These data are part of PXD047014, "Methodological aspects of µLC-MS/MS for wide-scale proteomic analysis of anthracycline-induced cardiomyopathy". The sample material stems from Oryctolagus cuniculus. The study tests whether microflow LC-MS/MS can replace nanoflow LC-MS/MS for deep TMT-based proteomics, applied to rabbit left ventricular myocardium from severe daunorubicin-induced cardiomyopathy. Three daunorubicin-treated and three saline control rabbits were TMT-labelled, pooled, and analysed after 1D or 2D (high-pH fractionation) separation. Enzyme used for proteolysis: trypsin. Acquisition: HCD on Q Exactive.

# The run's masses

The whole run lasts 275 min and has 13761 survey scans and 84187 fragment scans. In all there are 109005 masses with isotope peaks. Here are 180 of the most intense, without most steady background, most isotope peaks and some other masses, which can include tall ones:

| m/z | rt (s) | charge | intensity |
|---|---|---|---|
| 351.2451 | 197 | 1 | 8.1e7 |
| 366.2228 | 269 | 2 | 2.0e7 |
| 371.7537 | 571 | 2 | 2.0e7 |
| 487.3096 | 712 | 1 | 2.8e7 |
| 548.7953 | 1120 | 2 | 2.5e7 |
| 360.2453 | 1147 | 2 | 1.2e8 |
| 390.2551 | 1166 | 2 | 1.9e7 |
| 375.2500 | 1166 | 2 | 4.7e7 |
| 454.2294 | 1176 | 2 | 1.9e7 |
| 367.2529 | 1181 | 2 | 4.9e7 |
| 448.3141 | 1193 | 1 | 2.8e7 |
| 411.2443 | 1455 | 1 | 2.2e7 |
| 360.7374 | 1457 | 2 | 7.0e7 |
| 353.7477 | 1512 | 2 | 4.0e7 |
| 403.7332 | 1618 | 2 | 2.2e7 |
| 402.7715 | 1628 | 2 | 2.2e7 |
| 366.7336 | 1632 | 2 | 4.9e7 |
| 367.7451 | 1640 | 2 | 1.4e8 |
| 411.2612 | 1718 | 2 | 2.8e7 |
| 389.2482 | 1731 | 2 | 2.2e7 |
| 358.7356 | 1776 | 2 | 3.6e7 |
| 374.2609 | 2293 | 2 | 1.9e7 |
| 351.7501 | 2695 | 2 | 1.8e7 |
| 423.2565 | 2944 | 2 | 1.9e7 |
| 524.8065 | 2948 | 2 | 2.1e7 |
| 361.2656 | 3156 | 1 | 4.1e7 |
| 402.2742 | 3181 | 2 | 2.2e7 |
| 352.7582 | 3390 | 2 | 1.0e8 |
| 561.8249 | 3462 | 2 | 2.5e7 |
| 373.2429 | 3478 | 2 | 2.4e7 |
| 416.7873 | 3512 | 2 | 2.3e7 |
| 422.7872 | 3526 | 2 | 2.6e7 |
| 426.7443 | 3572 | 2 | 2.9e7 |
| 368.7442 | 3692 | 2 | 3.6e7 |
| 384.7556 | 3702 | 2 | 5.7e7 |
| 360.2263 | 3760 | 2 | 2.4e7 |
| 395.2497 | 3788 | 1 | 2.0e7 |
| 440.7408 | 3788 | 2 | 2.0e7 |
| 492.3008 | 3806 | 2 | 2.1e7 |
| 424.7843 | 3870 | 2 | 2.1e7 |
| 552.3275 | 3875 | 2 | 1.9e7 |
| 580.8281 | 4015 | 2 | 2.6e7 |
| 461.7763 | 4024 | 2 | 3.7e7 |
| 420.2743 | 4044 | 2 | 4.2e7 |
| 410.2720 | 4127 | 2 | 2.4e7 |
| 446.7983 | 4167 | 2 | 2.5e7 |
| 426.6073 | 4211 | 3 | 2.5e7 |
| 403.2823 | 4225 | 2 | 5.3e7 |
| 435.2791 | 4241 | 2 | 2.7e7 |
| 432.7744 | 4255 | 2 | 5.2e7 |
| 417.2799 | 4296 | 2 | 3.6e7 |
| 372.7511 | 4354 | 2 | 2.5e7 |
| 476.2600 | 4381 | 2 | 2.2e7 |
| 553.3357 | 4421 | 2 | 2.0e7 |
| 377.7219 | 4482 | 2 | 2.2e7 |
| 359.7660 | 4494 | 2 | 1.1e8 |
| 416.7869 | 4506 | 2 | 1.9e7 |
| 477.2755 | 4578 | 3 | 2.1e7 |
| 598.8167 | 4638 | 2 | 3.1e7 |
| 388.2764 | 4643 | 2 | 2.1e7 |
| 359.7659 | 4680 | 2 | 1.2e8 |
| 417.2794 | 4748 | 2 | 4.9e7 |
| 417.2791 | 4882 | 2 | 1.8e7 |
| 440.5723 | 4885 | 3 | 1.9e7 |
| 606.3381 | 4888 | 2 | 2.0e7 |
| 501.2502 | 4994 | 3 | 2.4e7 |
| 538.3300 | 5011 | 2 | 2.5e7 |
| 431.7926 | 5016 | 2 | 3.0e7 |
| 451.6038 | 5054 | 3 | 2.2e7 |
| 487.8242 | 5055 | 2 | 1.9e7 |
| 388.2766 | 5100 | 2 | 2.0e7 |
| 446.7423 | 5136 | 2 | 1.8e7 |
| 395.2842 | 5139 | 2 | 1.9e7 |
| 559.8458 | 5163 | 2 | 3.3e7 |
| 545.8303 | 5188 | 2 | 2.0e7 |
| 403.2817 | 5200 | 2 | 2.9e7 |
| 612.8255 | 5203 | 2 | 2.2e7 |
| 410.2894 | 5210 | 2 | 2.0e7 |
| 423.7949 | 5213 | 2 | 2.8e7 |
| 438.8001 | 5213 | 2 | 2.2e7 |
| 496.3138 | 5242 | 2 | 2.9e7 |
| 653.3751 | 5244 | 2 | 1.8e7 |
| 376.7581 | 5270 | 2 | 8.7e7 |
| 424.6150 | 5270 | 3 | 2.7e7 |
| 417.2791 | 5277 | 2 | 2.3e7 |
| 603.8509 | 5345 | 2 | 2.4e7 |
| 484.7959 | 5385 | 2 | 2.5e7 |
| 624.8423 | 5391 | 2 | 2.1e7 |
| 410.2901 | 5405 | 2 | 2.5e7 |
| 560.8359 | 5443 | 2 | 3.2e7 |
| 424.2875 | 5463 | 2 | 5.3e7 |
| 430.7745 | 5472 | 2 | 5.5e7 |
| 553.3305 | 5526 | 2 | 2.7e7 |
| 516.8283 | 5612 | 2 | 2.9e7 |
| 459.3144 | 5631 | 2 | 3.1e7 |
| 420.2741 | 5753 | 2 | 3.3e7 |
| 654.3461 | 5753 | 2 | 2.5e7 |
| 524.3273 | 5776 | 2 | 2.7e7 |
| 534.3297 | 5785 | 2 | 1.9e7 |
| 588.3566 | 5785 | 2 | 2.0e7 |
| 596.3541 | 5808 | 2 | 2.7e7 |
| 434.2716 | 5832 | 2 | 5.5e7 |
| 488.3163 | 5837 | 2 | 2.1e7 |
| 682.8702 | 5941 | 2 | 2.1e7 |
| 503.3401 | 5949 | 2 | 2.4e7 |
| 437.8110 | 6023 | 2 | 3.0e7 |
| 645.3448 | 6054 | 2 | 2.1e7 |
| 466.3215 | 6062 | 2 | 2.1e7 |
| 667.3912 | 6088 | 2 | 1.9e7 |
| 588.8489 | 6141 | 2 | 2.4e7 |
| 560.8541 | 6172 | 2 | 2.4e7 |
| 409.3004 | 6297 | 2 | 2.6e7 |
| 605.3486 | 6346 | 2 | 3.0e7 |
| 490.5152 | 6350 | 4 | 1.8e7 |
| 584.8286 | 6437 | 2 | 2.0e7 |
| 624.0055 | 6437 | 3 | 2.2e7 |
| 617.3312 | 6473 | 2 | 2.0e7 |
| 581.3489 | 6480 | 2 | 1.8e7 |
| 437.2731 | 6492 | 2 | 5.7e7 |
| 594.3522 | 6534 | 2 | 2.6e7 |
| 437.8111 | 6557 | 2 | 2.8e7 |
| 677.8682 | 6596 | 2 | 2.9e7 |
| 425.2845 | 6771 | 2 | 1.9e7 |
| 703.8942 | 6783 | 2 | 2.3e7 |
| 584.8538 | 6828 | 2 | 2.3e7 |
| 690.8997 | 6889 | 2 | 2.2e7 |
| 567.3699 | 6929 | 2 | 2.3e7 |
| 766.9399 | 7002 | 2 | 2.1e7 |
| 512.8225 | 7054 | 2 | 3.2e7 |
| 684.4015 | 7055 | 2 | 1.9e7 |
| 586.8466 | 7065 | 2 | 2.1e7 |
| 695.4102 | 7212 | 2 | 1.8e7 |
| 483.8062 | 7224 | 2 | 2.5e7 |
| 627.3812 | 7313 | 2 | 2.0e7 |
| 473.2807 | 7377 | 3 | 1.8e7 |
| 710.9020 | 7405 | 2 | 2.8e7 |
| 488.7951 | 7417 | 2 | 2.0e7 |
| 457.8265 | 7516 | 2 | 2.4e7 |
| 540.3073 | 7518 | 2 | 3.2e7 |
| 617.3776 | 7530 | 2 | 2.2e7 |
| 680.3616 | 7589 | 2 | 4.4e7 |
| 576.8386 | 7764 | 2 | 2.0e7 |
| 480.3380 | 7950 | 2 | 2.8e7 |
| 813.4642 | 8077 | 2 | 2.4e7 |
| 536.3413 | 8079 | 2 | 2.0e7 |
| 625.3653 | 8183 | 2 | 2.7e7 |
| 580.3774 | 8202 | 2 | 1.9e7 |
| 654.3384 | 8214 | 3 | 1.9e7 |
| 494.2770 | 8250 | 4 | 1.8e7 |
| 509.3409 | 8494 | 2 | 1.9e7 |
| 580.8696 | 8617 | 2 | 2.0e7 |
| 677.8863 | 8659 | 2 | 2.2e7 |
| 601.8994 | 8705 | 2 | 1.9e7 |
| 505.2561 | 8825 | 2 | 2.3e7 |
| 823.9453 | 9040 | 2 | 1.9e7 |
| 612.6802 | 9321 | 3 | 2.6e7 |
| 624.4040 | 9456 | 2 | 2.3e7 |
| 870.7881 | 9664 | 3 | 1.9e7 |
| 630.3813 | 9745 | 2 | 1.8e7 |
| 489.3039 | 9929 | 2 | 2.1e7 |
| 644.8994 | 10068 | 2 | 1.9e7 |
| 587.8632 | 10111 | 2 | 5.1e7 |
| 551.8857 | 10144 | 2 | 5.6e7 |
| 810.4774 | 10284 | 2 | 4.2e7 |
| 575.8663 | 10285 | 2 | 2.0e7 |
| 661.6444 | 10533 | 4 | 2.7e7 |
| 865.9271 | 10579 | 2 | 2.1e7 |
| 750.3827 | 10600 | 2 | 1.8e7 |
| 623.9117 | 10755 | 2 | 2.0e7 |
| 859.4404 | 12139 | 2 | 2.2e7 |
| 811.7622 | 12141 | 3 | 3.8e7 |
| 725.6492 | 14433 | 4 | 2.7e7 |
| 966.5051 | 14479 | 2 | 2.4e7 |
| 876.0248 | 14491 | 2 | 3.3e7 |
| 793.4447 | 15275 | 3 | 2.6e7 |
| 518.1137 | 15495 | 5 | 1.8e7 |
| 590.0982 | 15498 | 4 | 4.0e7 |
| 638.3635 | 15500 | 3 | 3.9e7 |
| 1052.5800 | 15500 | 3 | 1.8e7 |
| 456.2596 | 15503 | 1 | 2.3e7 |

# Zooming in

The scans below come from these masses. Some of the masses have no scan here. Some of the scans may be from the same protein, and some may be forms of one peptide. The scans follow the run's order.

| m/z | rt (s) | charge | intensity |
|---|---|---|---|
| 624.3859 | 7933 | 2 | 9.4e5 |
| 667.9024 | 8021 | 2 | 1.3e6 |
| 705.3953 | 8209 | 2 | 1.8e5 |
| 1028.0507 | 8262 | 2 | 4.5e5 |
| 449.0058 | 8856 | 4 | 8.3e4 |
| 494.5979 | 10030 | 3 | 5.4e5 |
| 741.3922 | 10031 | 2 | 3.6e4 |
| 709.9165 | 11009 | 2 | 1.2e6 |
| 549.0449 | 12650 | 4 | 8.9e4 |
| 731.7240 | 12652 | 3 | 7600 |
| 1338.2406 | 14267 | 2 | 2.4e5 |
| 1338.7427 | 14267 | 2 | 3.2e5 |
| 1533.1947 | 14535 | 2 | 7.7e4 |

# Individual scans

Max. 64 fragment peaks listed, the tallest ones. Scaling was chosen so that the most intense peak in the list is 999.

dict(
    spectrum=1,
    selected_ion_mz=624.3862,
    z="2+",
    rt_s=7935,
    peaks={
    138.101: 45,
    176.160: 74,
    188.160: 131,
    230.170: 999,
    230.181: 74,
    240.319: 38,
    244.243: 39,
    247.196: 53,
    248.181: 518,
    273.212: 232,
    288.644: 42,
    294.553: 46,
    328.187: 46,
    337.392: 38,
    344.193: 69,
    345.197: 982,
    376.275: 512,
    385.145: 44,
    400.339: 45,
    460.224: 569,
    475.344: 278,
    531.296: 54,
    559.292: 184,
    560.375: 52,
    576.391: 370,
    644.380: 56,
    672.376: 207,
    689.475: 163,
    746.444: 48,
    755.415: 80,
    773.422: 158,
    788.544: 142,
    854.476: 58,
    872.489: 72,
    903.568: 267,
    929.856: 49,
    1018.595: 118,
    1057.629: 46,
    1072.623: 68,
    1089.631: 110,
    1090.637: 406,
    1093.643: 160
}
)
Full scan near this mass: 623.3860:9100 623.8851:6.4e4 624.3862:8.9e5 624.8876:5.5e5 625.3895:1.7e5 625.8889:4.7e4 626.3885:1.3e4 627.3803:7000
Annotation: 376.28 (y1+) | 475.34 (y2+) | 576.39 (y3+) | 689.48 (y4+) | 788.54 (y5+) | 903.57 (y6+) | 345.20 (b1+) | 460.22 (b2+) | 559.29 (b3+) | 672.38 (b4+) | 773.42 (b5+) | 872.49 (b6+) | 755.42 (b5-H2O+) | 854.48 (b6-H2O+) | 531.30 (a3+) | 644.38 (a4+) | 328.19 (internal DVI) | 230.17 (tag ion)
Sequences that fit:
  (+229.16)-N(+0.98)DVITVK(+229.16) - 0.99
Protein: Dihydrolipoyllysine-residue succinyltransferase component of 2-oxoglutarate dehydrogenase complex, mitochondrial (DLST, G1T9T5)

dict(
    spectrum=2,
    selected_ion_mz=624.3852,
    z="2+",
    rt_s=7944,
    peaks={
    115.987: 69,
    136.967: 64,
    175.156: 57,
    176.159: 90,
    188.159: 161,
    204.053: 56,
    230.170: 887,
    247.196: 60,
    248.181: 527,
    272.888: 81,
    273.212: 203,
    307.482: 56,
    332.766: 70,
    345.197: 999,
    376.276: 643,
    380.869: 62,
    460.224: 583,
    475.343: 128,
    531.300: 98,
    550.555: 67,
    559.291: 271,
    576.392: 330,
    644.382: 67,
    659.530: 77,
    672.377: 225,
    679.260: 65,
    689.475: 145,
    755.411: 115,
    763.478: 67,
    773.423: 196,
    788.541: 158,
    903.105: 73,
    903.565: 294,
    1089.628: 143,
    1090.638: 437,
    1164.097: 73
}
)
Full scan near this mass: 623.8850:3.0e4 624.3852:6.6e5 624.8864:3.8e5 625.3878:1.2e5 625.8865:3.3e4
The same precursor as scan 1 and at about the same time. The peaks in common include scan 1's b4+, b5+, y1+, y2+, y3+, y4+, y5+ and y6+.
Annotation: 376.28 (y1+) | 475.34 (y2+) | 576.39 (y3+) | 689.48 (y4+) | 788.54 (y5+) | 903.57 (y6+) | 345.20 (b1+) | 460.22 (b2+) | 559.29 (b3+) | 672.38 (b4+) | 773.42 (b5+) | 755.41 (b5-H2O+) | 531.30 (a3+) | 644.38 (a4+) | 230.17 (tag ion)
Sequences that fit:
  (+229.16)-N(+0.98)DVITVK(+229.16) - 0.99
Protein: Dihydrolipoyllysine-residue succinyltransferase component of 2-oxoglutarate dehydrogenase complex, mitochondrial (DLST, G1T9T5)

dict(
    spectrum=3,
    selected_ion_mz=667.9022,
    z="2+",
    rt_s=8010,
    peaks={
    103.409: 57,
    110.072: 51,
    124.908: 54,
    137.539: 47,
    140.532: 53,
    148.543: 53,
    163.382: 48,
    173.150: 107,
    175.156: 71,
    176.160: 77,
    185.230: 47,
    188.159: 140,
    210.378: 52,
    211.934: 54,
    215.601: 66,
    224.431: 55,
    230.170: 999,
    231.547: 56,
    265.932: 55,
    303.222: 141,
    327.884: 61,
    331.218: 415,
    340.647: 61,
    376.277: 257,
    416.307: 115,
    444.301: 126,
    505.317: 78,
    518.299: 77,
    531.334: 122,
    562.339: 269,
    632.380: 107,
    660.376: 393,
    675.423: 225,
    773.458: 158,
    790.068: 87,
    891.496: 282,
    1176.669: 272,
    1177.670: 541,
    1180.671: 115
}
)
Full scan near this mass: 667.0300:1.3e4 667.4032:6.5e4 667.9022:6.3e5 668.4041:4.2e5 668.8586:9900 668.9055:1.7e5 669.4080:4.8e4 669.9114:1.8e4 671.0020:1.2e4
Annotation: 376.28 (y1+) | 505.32 (y2+) | 562.34 (y3+) | 675.42 (y4+) | 891.50 (y6+) | 331.22 (b1+) | 444.30 (b2+) | 531.33 (b3+) | 660.38 (b4+) | 773.46 (b5+) | 303.22 (a1+) | 416.31 (a2+) | 632.38 (a4+) | 230.17 (tag ion)
Sequences that fit:
  (+229.16)-TISELGEK(+229.16) - 0.99
Protein: Dihydrolipoyllysine-residue succinyltransferase component of 2-oxoglutarate dehydrogenase complex, mitochondrial (DLST, G1T9T5)

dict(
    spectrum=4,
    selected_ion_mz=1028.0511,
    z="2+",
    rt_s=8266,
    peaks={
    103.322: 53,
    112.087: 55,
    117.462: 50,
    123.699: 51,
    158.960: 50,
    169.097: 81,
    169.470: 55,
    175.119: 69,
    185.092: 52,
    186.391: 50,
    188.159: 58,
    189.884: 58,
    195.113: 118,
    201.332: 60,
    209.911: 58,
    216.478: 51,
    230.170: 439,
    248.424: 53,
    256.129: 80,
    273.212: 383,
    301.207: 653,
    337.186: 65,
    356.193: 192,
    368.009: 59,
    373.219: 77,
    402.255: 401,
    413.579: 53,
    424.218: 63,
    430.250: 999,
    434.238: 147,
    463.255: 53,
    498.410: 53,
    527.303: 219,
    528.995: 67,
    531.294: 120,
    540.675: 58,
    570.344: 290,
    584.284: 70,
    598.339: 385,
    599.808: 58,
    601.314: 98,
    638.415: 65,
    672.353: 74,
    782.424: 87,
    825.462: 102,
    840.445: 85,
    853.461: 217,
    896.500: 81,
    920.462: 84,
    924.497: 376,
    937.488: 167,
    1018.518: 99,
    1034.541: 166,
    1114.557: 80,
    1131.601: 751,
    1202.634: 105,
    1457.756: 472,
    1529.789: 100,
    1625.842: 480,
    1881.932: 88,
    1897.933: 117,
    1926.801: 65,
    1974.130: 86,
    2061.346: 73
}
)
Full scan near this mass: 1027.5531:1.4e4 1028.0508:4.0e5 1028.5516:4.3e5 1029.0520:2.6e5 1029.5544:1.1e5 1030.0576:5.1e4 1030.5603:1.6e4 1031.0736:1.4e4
Annotation: 175.12 (y1+) | 373.22 (y3+) | 601.31 (y5+) | 672.35 (y6+) | 840.45 (y8+) | 937.49 (y9+) | 1034.54 (y10+) | 1131.60 (y11+) | 1202.63 (y12+) | 1457.76 (y15+) | 1625.84 (y17+) | 301.21 (b1+) | 430.25 (b2+) | 527.30 (b3+) | 598.34 (b4+) | 782.42 (b6+) | 853.46 (b7+) | 924.50 (b8+) | 356.19 (y3-NH3+) | 584.28 (y5-NH3+) | 920.46 (y9-NH3+) | 273.21 (a1+) | 402.26 (a2+) | 570.34 (a4+) | 825.46 (a7+) | 896.50 (a8+) | 169.10 (internal PA) | 185.09 (internal PS) | 195.11 (internal PP) | 256.13 (internal APS) | 337.19 (internal AAPP) | 424.22 (internal PAPSA) | 434.24 (internal PPPAA) | 531.29 (internal PPPPAA) | 112.09 (imm(R-NH3)) | 230.17 (tag ion)
Sequences that fit:
  (+229.16)-AEPAPSAAPPPPAAPMPTR - 0.99
Protein: Dihydrolipoyllysine-residue succinyltransferase component of 2-oxoglutarate dehydrogenase complex, mitochondrial (DLST, G1T9T5)

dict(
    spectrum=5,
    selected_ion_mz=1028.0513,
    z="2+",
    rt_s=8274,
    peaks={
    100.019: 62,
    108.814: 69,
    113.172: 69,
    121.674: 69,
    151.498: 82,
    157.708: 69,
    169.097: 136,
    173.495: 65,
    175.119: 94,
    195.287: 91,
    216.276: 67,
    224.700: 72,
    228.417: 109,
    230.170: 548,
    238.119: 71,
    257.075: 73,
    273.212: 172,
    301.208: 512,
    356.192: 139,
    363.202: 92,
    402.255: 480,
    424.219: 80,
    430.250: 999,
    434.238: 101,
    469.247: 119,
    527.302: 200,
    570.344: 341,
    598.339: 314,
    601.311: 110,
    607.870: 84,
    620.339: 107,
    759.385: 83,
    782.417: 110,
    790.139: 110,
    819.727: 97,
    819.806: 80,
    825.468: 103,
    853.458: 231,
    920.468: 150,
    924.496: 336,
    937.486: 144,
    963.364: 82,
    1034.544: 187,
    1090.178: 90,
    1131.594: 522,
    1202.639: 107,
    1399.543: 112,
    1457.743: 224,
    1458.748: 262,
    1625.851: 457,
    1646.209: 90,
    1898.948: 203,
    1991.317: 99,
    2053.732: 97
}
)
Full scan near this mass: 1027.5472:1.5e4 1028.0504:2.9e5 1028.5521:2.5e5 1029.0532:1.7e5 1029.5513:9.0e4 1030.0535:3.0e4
The same precursor as scan 4 and at about the same time. Recurring here: that scan's y1+, y5+, y9+, y10+, y11+, y12+, y15+ and y17+.
Annotation: 175.12 (y1+) | 601.31 (y5+) | 937.49 (y9+) | 469.25 (y9++) | 1034.54 (y10+) | 1131.59 (y11+) | 1202.64 (y12+) | 1457.74 (y15+) | 1625.85 (y17+) | 301.21 (b1+) | 430.25 (b2+) | 527.30 (b3+) | 598.34 (b4+) | 782.42 (b6+) | 853.46 (b7+) | 924.50 (b8+) | 356.19 (y3-NH3+) | 920.47 (y9-NH3+) | 273.21 (a1+) | 402.26 (a2+) | 570.34 (a4+) | 825.47 (a7+) | 169.10 (internal PA) | 363.20 (internal APPP) | 424.22 (internal PAPSA) | 434.24 (internal PPPAA) | 230.17 (tag ion) | 1458.75 (y15+ isotope)
Sequences that fit:
  (+229.16)-AEPAPSAAPPPPAAPMPTR - 0.99
Protein: Dihydrolipoyllysine-residue succinyltransferase component of 2-oxoglutarate dehydrogenase complex, mitochondrial (DLST, G1T9T5)

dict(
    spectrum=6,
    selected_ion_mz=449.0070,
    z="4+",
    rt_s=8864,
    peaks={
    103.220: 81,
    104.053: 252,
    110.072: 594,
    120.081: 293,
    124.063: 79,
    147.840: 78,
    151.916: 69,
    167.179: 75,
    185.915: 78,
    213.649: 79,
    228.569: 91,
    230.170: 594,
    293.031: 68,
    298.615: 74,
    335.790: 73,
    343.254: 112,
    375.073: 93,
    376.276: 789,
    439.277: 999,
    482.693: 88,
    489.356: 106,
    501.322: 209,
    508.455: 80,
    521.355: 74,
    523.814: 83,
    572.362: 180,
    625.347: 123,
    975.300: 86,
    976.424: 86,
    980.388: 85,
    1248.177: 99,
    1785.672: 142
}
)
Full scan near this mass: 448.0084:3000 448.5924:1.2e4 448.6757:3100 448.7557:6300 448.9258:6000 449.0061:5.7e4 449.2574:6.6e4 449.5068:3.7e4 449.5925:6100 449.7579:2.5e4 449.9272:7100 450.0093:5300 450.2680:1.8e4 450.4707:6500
Annotation: no ion series assigned
Sequences that fit: no reliable match

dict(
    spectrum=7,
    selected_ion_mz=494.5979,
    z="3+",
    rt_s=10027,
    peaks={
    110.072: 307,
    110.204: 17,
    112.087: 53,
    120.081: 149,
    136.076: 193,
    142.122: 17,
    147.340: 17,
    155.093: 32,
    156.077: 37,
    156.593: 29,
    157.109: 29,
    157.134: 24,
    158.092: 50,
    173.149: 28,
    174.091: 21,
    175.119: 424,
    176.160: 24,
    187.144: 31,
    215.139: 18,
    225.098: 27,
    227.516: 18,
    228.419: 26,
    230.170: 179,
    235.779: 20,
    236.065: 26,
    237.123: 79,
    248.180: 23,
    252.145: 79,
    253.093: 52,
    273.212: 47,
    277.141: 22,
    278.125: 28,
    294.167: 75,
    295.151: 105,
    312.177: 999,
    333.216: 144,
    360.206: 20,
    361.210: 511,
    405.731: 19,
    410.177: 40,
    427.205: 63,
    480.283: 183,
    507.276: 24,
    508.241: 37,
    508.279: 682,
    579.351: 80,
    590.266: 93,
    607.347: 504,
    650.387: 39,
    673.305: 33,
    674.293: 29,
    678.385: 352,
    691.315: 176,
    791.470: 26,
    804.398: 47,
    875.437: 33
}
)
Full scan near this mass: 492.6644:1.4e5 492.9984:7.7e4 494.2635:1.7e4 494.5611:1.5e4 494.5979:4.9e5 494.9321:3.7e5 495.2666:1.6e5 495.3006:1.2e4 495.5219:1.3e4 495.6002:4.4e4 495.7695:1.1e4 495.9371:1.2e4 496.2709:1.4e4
Annotation: 175.12 (y1+) | 312.18 (y2+) | 156.59 (y2++) | 427.21 (y3+) | 590.27 (y4+) | 691.32 (y5+) | 804.40 (y6+) | 875.44 (y7+) | 361.21 (b1+) | 508.28 (b2+) | 607.35 (b3+) | 678.39 (b4+) | 791.47 (b5+) | 157.11 (y1-H2O+) | 158.09 (y1-NH3+) | 294.17 (y2-H2O+) | 295.15 (y2-NH3+) | 410.18 (y3-NH3+) | 673.31 (y5-H2O+) | 674.29 (y5-NH3+) | 333.22 (a1+) | 480.28 (a2+) | 579.35 (a3+) | 650.39 (a4+) | 187.14 (internal LT-CO) | 215.14 (internal LT) | 225.10 (internal DH-CO) | 253.09 (internal DH) | 110.07 (imm(H)) | 112.09 (imm(R-NH3)) | 120.08 (imm(F)) | 136.08 (imm(Y)) | 230.17 (tag ion)
Sequences that fit:
  (+229.16)-MFVALTYDHR - 0.99
Protein: Dihydrolipoyllysine-residue succinyltransferase component of 2-oxoglutarate dehydrogenase complex, mitochondrial (DLST, G1T9T5)

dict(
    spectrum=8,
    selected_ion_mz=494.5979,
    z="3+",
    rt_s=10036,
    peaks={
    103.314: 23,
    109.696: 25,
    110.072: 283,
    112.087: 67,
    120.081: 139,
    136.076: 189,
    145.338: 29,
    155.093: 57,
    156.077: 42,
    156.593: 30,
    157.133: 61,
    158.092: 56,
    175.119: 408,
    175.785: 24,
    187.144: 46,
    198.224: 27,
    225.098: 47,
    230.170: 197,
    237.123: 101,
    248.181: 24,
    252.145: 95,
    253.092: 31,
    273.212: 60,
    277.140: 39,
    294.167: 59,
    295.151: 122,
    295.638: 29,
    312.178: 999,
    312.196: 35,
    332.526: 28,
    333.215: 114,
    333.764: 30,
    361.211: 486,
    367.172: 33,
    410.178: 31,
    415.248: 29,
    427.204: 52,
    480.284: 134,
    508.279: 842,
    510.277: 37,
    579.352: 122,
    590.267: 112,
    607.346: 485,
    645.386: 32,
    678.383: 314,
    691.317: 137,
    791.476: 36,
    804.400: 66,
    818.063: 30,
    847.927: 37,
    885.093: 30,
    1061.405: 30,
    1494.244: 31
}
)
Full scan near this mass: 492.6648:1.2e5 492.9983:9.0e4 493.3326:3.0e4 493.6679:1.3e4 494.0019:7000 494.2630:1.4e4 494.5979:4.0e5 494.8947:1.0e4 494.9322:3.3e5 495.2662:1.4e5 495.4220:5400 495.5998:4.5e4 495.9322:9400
Same precursor as scan 7 and at about the same time. The peaks in common include that scan's b5+, y1+, y2+, y2++, y3+, y4+, y5+ and y6+.
Annotation: 175.12 (y1+) | 312.18 (y2+) | 156.59 (y2++) | 427.20 (y3+) | 590.27 (y4+) | 295.64 (y4++) | 691.32 (y5+) | 804.40 (y6+) | 361.21 (b1+) | 508.28 (b2+) | 607.35 (b3+) | 678.38 (b4+) | 791.48 (b5+) | 158.09 (y1-NH3+) | 294.17 (y2-H2O+) | 295.15 (y2-NH3+) | 410.18 (y3-NH3+) | 333.22 (a1+) | 480.28 (a2+) | 579.35 (a3+) | 225.10 (internal DH-CO) | 253.09 (internal DH) | 110.07 (imm(H)) | 112.09 (imm(R-NH3)) | 120.08 (imm(F)) | 136.08 (imm(Y)) | 230.17 (tag ion)
Sequences that fit:
  (+229.16)-MFVALTYDHR - 0.99
Protein: Dihydrolipoyllysine-residue succinyltransferase component of 2-oxoglutarate dehydrogenase complex, mitochondrial (DLST, G1T9T5)

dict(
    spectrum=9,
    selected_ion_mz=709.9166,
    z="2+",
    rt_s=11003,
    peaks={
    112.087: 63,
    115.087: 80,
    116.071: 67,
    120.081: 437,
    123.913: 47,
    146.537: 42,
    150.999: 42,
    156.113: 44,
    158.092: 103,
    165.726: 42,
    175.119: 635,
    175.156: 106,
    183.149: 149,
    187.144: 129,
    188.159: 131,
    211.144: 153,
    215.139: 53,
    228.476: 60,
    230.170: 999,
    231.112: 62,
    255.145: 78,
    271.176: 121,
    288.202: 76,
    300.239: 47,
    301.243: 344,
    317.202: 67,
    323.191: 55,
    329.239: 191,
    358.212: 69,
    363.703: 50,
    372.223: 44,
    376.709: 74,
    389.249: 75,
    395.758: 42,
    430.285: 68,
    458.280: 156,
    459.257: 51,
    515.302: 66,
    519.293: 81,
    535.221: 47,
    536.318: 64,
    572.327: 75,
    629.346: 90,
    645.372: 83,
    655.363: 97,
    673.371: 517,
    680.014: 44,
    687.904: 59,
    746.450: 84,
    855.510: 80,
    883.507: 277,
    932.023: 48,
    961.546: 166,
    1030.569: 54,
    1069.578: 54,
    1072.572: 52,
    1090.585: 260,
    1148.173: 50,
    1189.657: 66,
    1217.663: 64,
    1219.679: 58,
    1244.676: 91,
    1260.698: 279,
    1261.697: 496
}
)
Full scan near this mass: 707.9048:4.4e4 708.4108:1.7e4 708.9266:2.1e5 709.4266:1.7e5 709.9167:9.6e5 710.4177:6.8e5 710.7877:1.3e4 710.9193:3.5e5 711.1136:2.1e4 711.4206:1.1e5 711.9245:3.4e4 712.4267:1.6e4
Annotation: 175.12 (y1+) | 288.20 (y2+) | 389.25 (y3+) | 536.32 (y4+) | 746.45 (y6+) | 961.55 (y9+) | 1090.59 (y10+) | 329.24 (b1+) | 458.28 (b2+) | 515.30 (b3+) | 572.33 (b4+) | 673.37 (b5+) | 883.51 (b7+) | 1030.57 (b8+) | 158.09 (y1-NH3+) | 271.18 (y2-NH3+) | 372.22 (y3-NH3+) | 519.29 (y4-NH3+) | 1072.57 (y10-H2O+) | 655.36 (b5-H2O+) | 301.24 (a1+) | 430.29 (a2+) | 645.37 (a5+) | 855.51 (a7+) | 183.15 (internal PL-CO) | 187.14 (internal TL-CO) | 211.14 (internal PL) | 215.14 (internal TL) | 358.21 (internal PLF) | 459.26 (internal TPLF) | 112.09 (imm(R-NH3)) | 120.08 (imm(F)) | 230.17 (tag ion)
Sequences that fit:
  (+229.16)-VEGGTPLFTLR - 0.99
Protein: Dihydrolipoyllysine-residue succinyltransferase component of 2-oxoglutarate dehydrogenase complex, mitochondrial (DLST, G1T9T5)

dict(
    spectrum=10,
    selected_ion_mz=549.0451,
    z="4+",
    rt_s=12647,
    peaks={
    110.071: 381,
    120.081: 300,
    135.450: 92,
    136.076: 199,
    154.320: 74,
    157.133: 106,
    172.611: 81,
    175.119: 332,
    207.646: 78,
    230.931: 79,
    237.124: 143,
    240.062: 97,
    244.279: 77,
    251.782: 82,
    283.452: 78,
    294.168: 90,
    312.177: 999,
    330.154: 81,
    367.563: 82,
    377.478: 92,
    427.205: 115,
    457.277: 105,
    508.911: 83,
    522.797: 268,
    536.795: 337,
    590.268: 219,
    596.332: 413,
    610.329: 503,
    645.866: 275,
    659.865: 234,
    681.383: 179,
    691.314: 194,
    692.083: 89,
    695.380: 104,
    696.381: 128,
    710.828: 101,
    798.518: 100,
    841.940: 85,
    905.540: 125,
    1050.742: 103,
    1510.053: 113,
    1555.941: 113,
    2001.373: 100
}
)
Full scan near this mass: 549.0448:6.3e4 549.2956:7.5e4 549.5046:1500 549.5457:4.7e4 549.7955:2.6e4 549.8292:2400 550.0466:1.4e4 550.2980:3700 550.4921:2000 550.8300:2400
Relative to scan 7, the neutral mass is about 711.38 Da heavier. Recurring here: scan 7's y1+, y2+, y3+, y4+ and y5+.
Annotation: 175.12 (y1+) | 312.18 (y2+) | 427.21 (y3+) | 590.27 (y4+) | 691.31 (y5+) | 536.80 (b7++) | 610.33 (b8++) | 659.87 (b9++) | 695.38 (b10++) | 294.17 (y2-H2O+) | 110.07 (imm(H)) | 120.08 (imm(F)) | 136.08 (imm(Y))
Sequences that fit:
  (+229.16)-VEVRPMMFVALTYDHR - 0.99
Protein: Dihydrolipoyllysine-residue succinyltransferase component of 2-oxoglutarate dehydrogenase complex, mitochondrial (DLST, G1T9T5)

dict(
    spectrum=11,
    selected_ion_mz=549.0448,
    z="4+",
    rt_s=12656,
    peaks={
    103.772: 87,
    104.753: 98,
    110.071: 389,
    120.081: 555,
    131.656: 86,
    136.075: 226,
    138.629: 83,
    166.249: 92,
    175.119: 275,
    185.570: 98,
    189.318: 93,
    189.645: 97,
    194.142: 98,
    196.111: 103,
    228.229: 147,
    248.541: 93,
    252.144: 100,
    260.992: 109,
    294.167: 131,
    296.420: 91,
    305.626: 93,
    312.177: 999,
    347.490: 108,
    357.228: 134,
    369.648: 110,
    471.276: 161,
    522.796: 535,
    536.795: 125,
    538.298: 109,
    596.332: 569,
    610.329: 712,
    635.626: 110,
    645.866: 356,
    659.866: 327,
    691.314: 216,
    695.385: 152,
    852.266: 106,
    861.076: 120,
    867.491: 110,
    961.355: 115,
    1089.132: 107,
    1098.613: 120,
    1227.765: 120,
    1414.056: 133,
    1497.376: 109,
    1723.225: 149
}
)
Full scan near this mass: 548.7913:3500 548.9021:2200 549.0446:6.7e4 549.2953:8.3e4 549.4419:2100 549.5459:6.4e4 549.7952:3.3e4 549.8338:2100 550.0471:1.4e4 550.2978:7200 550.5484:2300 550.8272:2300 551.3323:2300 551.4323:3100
The same precursor as scan 10 and at about the same time. The peaks in common include that scan's b7++, b8++, b9++, b10++, y1+, y2+ and y5+.
Annotation: 175.12 (y1+) | 312.18 (y2+) | 691.31 (y5+) | 357.23 (b4++) | 471.28 (b6++) | 536.80 (b7++) | 610.33 (b8++) | 659.87 (b9++) | 695.39 (b10++) | 294.17 (y2-H2O+) | 110.07 (imm(H)) | 120.08 (imm(F)) | 136.08 (imm(Y))
Sequences that fit:
  (+229.16)-VEVRPMMFVALTYDHR - 0.99
Protein: Dihydrolipoyllysine-residue succinyltransferase component of 2-oxoglutarate dehydrogenase complex, mitochondrial (DLST, G1T9T5)

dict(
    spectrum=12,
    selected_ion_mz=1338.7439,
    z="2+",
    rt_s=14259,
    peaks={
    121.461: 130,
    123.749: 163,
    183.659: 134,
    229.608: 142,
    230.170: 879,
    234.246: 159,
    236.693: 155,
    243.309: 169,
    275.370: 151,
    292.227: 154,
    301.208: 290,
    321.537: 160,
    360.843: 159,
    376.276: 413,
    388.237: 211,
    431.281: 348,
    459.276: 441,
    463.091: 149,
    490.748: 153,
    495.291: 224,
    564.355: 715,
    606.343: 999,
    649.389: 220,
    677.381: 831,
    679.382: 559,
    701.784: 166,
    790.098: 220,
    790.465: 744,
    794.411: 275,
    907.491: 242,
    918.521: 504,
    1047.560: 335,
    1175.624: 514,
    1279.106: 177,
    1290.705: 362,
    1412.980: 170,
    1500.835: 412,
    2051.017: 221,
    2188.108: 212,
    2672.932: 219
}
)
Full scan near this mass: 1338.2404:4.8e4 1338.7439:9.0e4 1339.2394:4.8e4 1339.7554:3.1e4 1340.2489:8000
Annotation: 376.28 (y1+) | 564.36 (y3+) | 679.38 (y4+) | 794.41 (y5+) | 907.49 (y6+) | 1290.71 (y10+) | 1500.84 (y12+) | 301.21 (b1+) | 388.24 (b2+) | 459.28 (b3+) | 606.34 (b4+) | 677.38 (b5+) | 790.47 (b6+) | 918.52 (b7+) | 1047.56 (b8+) | 1175.62 (b9+) | 431.28 (a3+) | 649.39 (a5+) | 495.29 (internal PIVNA) | 230.17 (tag ion)
Sequences that fit:
  (+229.16)-ASAFALQEQPIVNAVIDDSTK(+229.16) isolated at M+1 - 0.99
Protein: Dihydrolipoyllysine-residue succinyltransferase component of 2-oxoglutarate dehydrogenase complex, mitochondrial (DLST, G1T9T5)

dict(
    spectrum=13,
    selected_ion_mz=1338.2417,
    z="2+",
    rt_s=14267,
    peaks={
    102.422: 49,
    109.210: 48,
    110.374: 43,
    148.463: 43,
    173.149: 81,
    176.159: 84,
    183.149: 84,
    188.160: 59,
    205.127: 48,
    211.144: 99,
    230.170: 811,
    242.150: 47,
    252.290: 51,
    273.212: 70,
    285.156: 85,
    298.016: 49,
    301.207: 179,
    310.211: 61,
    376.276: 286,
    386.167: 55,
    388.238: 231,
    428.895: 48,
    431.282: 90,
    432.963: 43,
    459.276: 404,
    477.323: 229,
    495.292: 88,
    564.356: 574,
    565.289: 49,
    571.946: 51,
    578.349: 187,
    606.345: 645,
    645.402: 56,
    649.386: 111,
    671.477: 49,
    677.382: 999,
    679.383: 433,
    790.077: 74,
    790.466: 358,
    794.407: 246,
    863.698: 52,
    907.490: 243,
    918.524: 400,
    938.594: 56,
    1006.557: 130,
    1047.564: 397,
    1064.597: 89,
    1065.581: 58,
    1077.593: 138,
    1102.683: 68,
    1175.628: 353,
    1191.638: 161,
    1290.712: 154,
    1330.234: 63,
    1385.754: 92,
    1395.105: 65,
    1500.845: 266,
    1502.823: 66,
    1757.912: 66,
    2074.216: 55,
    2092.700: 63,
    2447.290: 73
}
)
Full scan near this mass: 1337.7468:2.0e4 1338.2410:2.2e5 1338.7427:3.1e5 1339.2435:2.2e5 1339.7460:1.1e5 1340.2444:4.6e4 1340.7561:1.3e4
Annotation: 376.28 (y1+) | 477.32 (y2+) | 564.36 (y3+) | 679.38 (y4+) | 794.41 (y5+) | 907.49 (y6+) | 1006.56 (y7+) | 1077.59 (y8+) | 1191.64 (y9+) | 1290.71 (y10+) | 1500.85 (y12+) | 301.21 (b1+) | 388.24 (b2+) | 459.28 (b3+) | 606.35 (b4+) | 677.38 (b5+) | 790.47 (b6+) | 918.52 (b7+) | 1047.56 (b8+) | 1175.63 (b9+) | 1385.75 (b11+) | 273.21 (a1+) | 431.28 (a3+) | 578.35 (a4+) | 649.39 (a5+) | 183.15 (internal PI-CO) | 211.14 (internal PI) | 242.15 (internal LQ) | 285.16 (internal VNA) | 310.21 (internal PIV) | 386.17 (internal QEQ) | 495.29 (internal PIVNA) | 230.17 (tag ion)
Sequences that fit:
  (+229.16)-ASAFALQEQPIVNAVIDDSTK(+229.16) - 0.99
Protein: Dihydrolipoyllysine-residue succinyltransferase component of 2-oxoglutarate dehydrogenase complex, mitochondrial (DLST, G1T9T5)

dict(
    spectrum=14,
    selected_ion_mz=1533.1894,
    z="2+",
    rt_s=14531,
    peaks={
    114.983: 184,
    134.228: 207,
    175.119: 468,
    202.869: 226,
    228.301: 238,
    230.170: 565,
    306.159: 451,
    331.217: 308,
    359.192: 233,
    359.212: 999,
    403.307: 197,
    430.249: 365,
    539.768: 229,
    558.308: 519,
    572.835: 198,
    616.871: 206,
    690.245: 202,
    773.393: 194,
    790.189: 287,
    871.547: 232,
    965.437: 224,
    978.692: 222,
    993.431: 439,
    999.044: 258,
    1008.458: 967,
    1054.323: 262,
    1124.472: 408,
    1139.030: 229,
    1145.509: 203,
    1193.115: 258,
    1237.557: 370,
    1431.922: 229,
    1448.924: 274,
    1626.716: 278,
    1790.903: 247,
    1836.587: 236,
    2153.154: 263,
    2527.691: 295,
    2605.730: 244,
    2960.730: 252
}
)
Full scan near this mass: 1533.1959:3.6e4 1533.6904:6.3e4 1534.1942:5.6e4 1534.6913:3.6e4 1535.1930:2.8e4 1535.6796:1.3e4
Annotation: 175.12 (y1+) | 306.16 (y2+) | 1008.46 (y8+) | 1626.72 (y13+) | 359.21 (b1+) | 430.25 (b2+) | 558.31 (b3+) | 773.39 (b5+) | 993.43 (b7+) | 1124.47 (b8+) | 1237.56 (b9+) | 331.22 (a1+) | 965.44 (a7+) | 230.17 (tag ion)
Sequences that fit:
  (+229.16)-EAQNTC(+45.99)AMLTTFNEIDMSNIQEMR - 0.90
Protein: Dihydrolipoyllysine-residue succinyltransferase component of 2-oxoglutarate dehydrogenase complex, mitochondrial (DLST, G1T9T5)

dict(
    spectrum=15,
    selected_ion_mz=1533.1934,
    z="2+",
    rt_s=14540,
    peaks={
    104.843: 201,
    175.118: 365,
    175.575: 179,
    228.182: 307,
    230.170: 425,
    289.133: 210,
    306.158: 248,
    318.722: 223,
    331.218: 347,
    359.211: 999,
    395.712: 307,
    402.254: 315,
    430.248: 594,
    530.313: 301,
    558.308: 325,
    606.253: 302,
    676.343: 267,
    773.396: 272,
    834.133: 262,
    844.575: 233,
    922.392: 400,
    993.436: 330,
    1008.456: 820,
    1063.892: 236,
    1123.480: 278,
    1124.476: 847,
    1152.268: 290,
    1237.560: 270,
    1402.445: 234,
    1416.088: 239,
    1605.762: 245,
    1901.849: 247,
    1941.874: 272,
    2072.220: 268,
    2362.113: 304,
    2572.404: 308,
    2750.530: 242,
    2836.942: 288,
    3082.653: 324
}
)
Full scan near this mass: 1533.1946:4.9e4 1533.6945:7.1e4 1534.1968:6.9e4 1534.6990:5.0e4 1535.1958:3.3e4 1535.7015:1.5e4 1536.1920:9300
The same precursor as scan 14 and at about the same time. Shared peaks include scan 14's b3+, b5+, b7+, b8+, b9+, y1+, y2+ and y8+.
Annotation: 175.12 (y1+) | 306.16 (y2+) | 676.34 (y5+) | 1008.46 (y8+) | 1123.48 (y9+) | 359.21 (b1+) | 430.25 (b2+) | 558.31 (b3+) | 773.40 (b5+) | 922.39 (b6+) | 993.44 (b7+) | 1124.48 (b8+) | 1237.56 (b9+) | 289.13 (y2-NH3+) | 331.22 (a1+) | 402.25 (a2+) | 530.31 (a3+) | 230.17 (tag ion)
Sequences that fit:
  (+229.16)-EAQNTC(+45.99)AMLTTFNEIDMSNIQEMR - 0.99
Protein: Dihydrolipoyllysine-residue succinyltransferase component of 2-oxoglutarate dehydrogenase complex, mitochondrial (DLST, G1T9T5)

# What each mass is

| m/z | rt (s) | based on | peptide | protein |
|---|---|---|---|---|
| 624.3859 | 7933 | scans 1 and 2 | (+229.16)-N(+0.98)DVITVK(+229.16) | DLST |
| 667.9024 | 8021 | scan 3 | (+229.16)-TISELGEK(+229.16) | DLST |
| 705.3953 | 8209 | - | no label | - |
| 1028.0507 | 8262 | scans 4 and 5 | (+229.16)-AEPAPSAAPPPPAAPMPTR | DLST |
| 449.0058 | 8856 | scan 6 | no label | - |
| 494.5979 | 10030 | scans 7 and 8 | (+229.16)-MFVALTYDHR | DLST |
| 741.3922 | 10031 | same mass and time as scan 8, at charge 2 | (+229.16)-MFVALTYDHR | DLST |
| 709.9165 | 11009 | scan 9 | (+229.16)-VEGGTPLFTLR | DLST |
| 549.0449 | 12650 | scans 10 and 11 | (+229.16)-VEVRPMMFVALTYDHR | DLST |
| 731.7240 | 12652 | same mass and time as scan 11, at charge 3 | (+229.16)-VEVRPMMFVALTYDHR | DLST |
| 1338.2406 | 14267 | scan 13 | (+229.16)-ASAFALQEQPIVNAVIDDSTK(+229.16) | DLST |
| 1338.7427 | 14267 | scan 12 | (+229.16)-ASAFALQEQPIVNAVIDDSTK(+229.16) isolated at M+1 | DLST |
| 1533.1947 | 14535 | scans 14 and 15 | (+229.16)-EAQNTC(+45.99)AMLTTFNEIDMSNIQEMR | DLST |

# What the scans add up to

- Scans 1, 2, 3, 4, 5, 7, 8, 9, 10, 11, 12, 13, 14 and 15: 8 peptides of Dihydrolipoyllysine-residue succinyltransferase component of 2-oxoglutarate dehydrogenase complex, mitochondrial (DLST, G1T9T5). These scans cover residues 145-151, 211-221, 242-260, 313-336, 360-380, 419-426 and 483-498 of its 526 residues.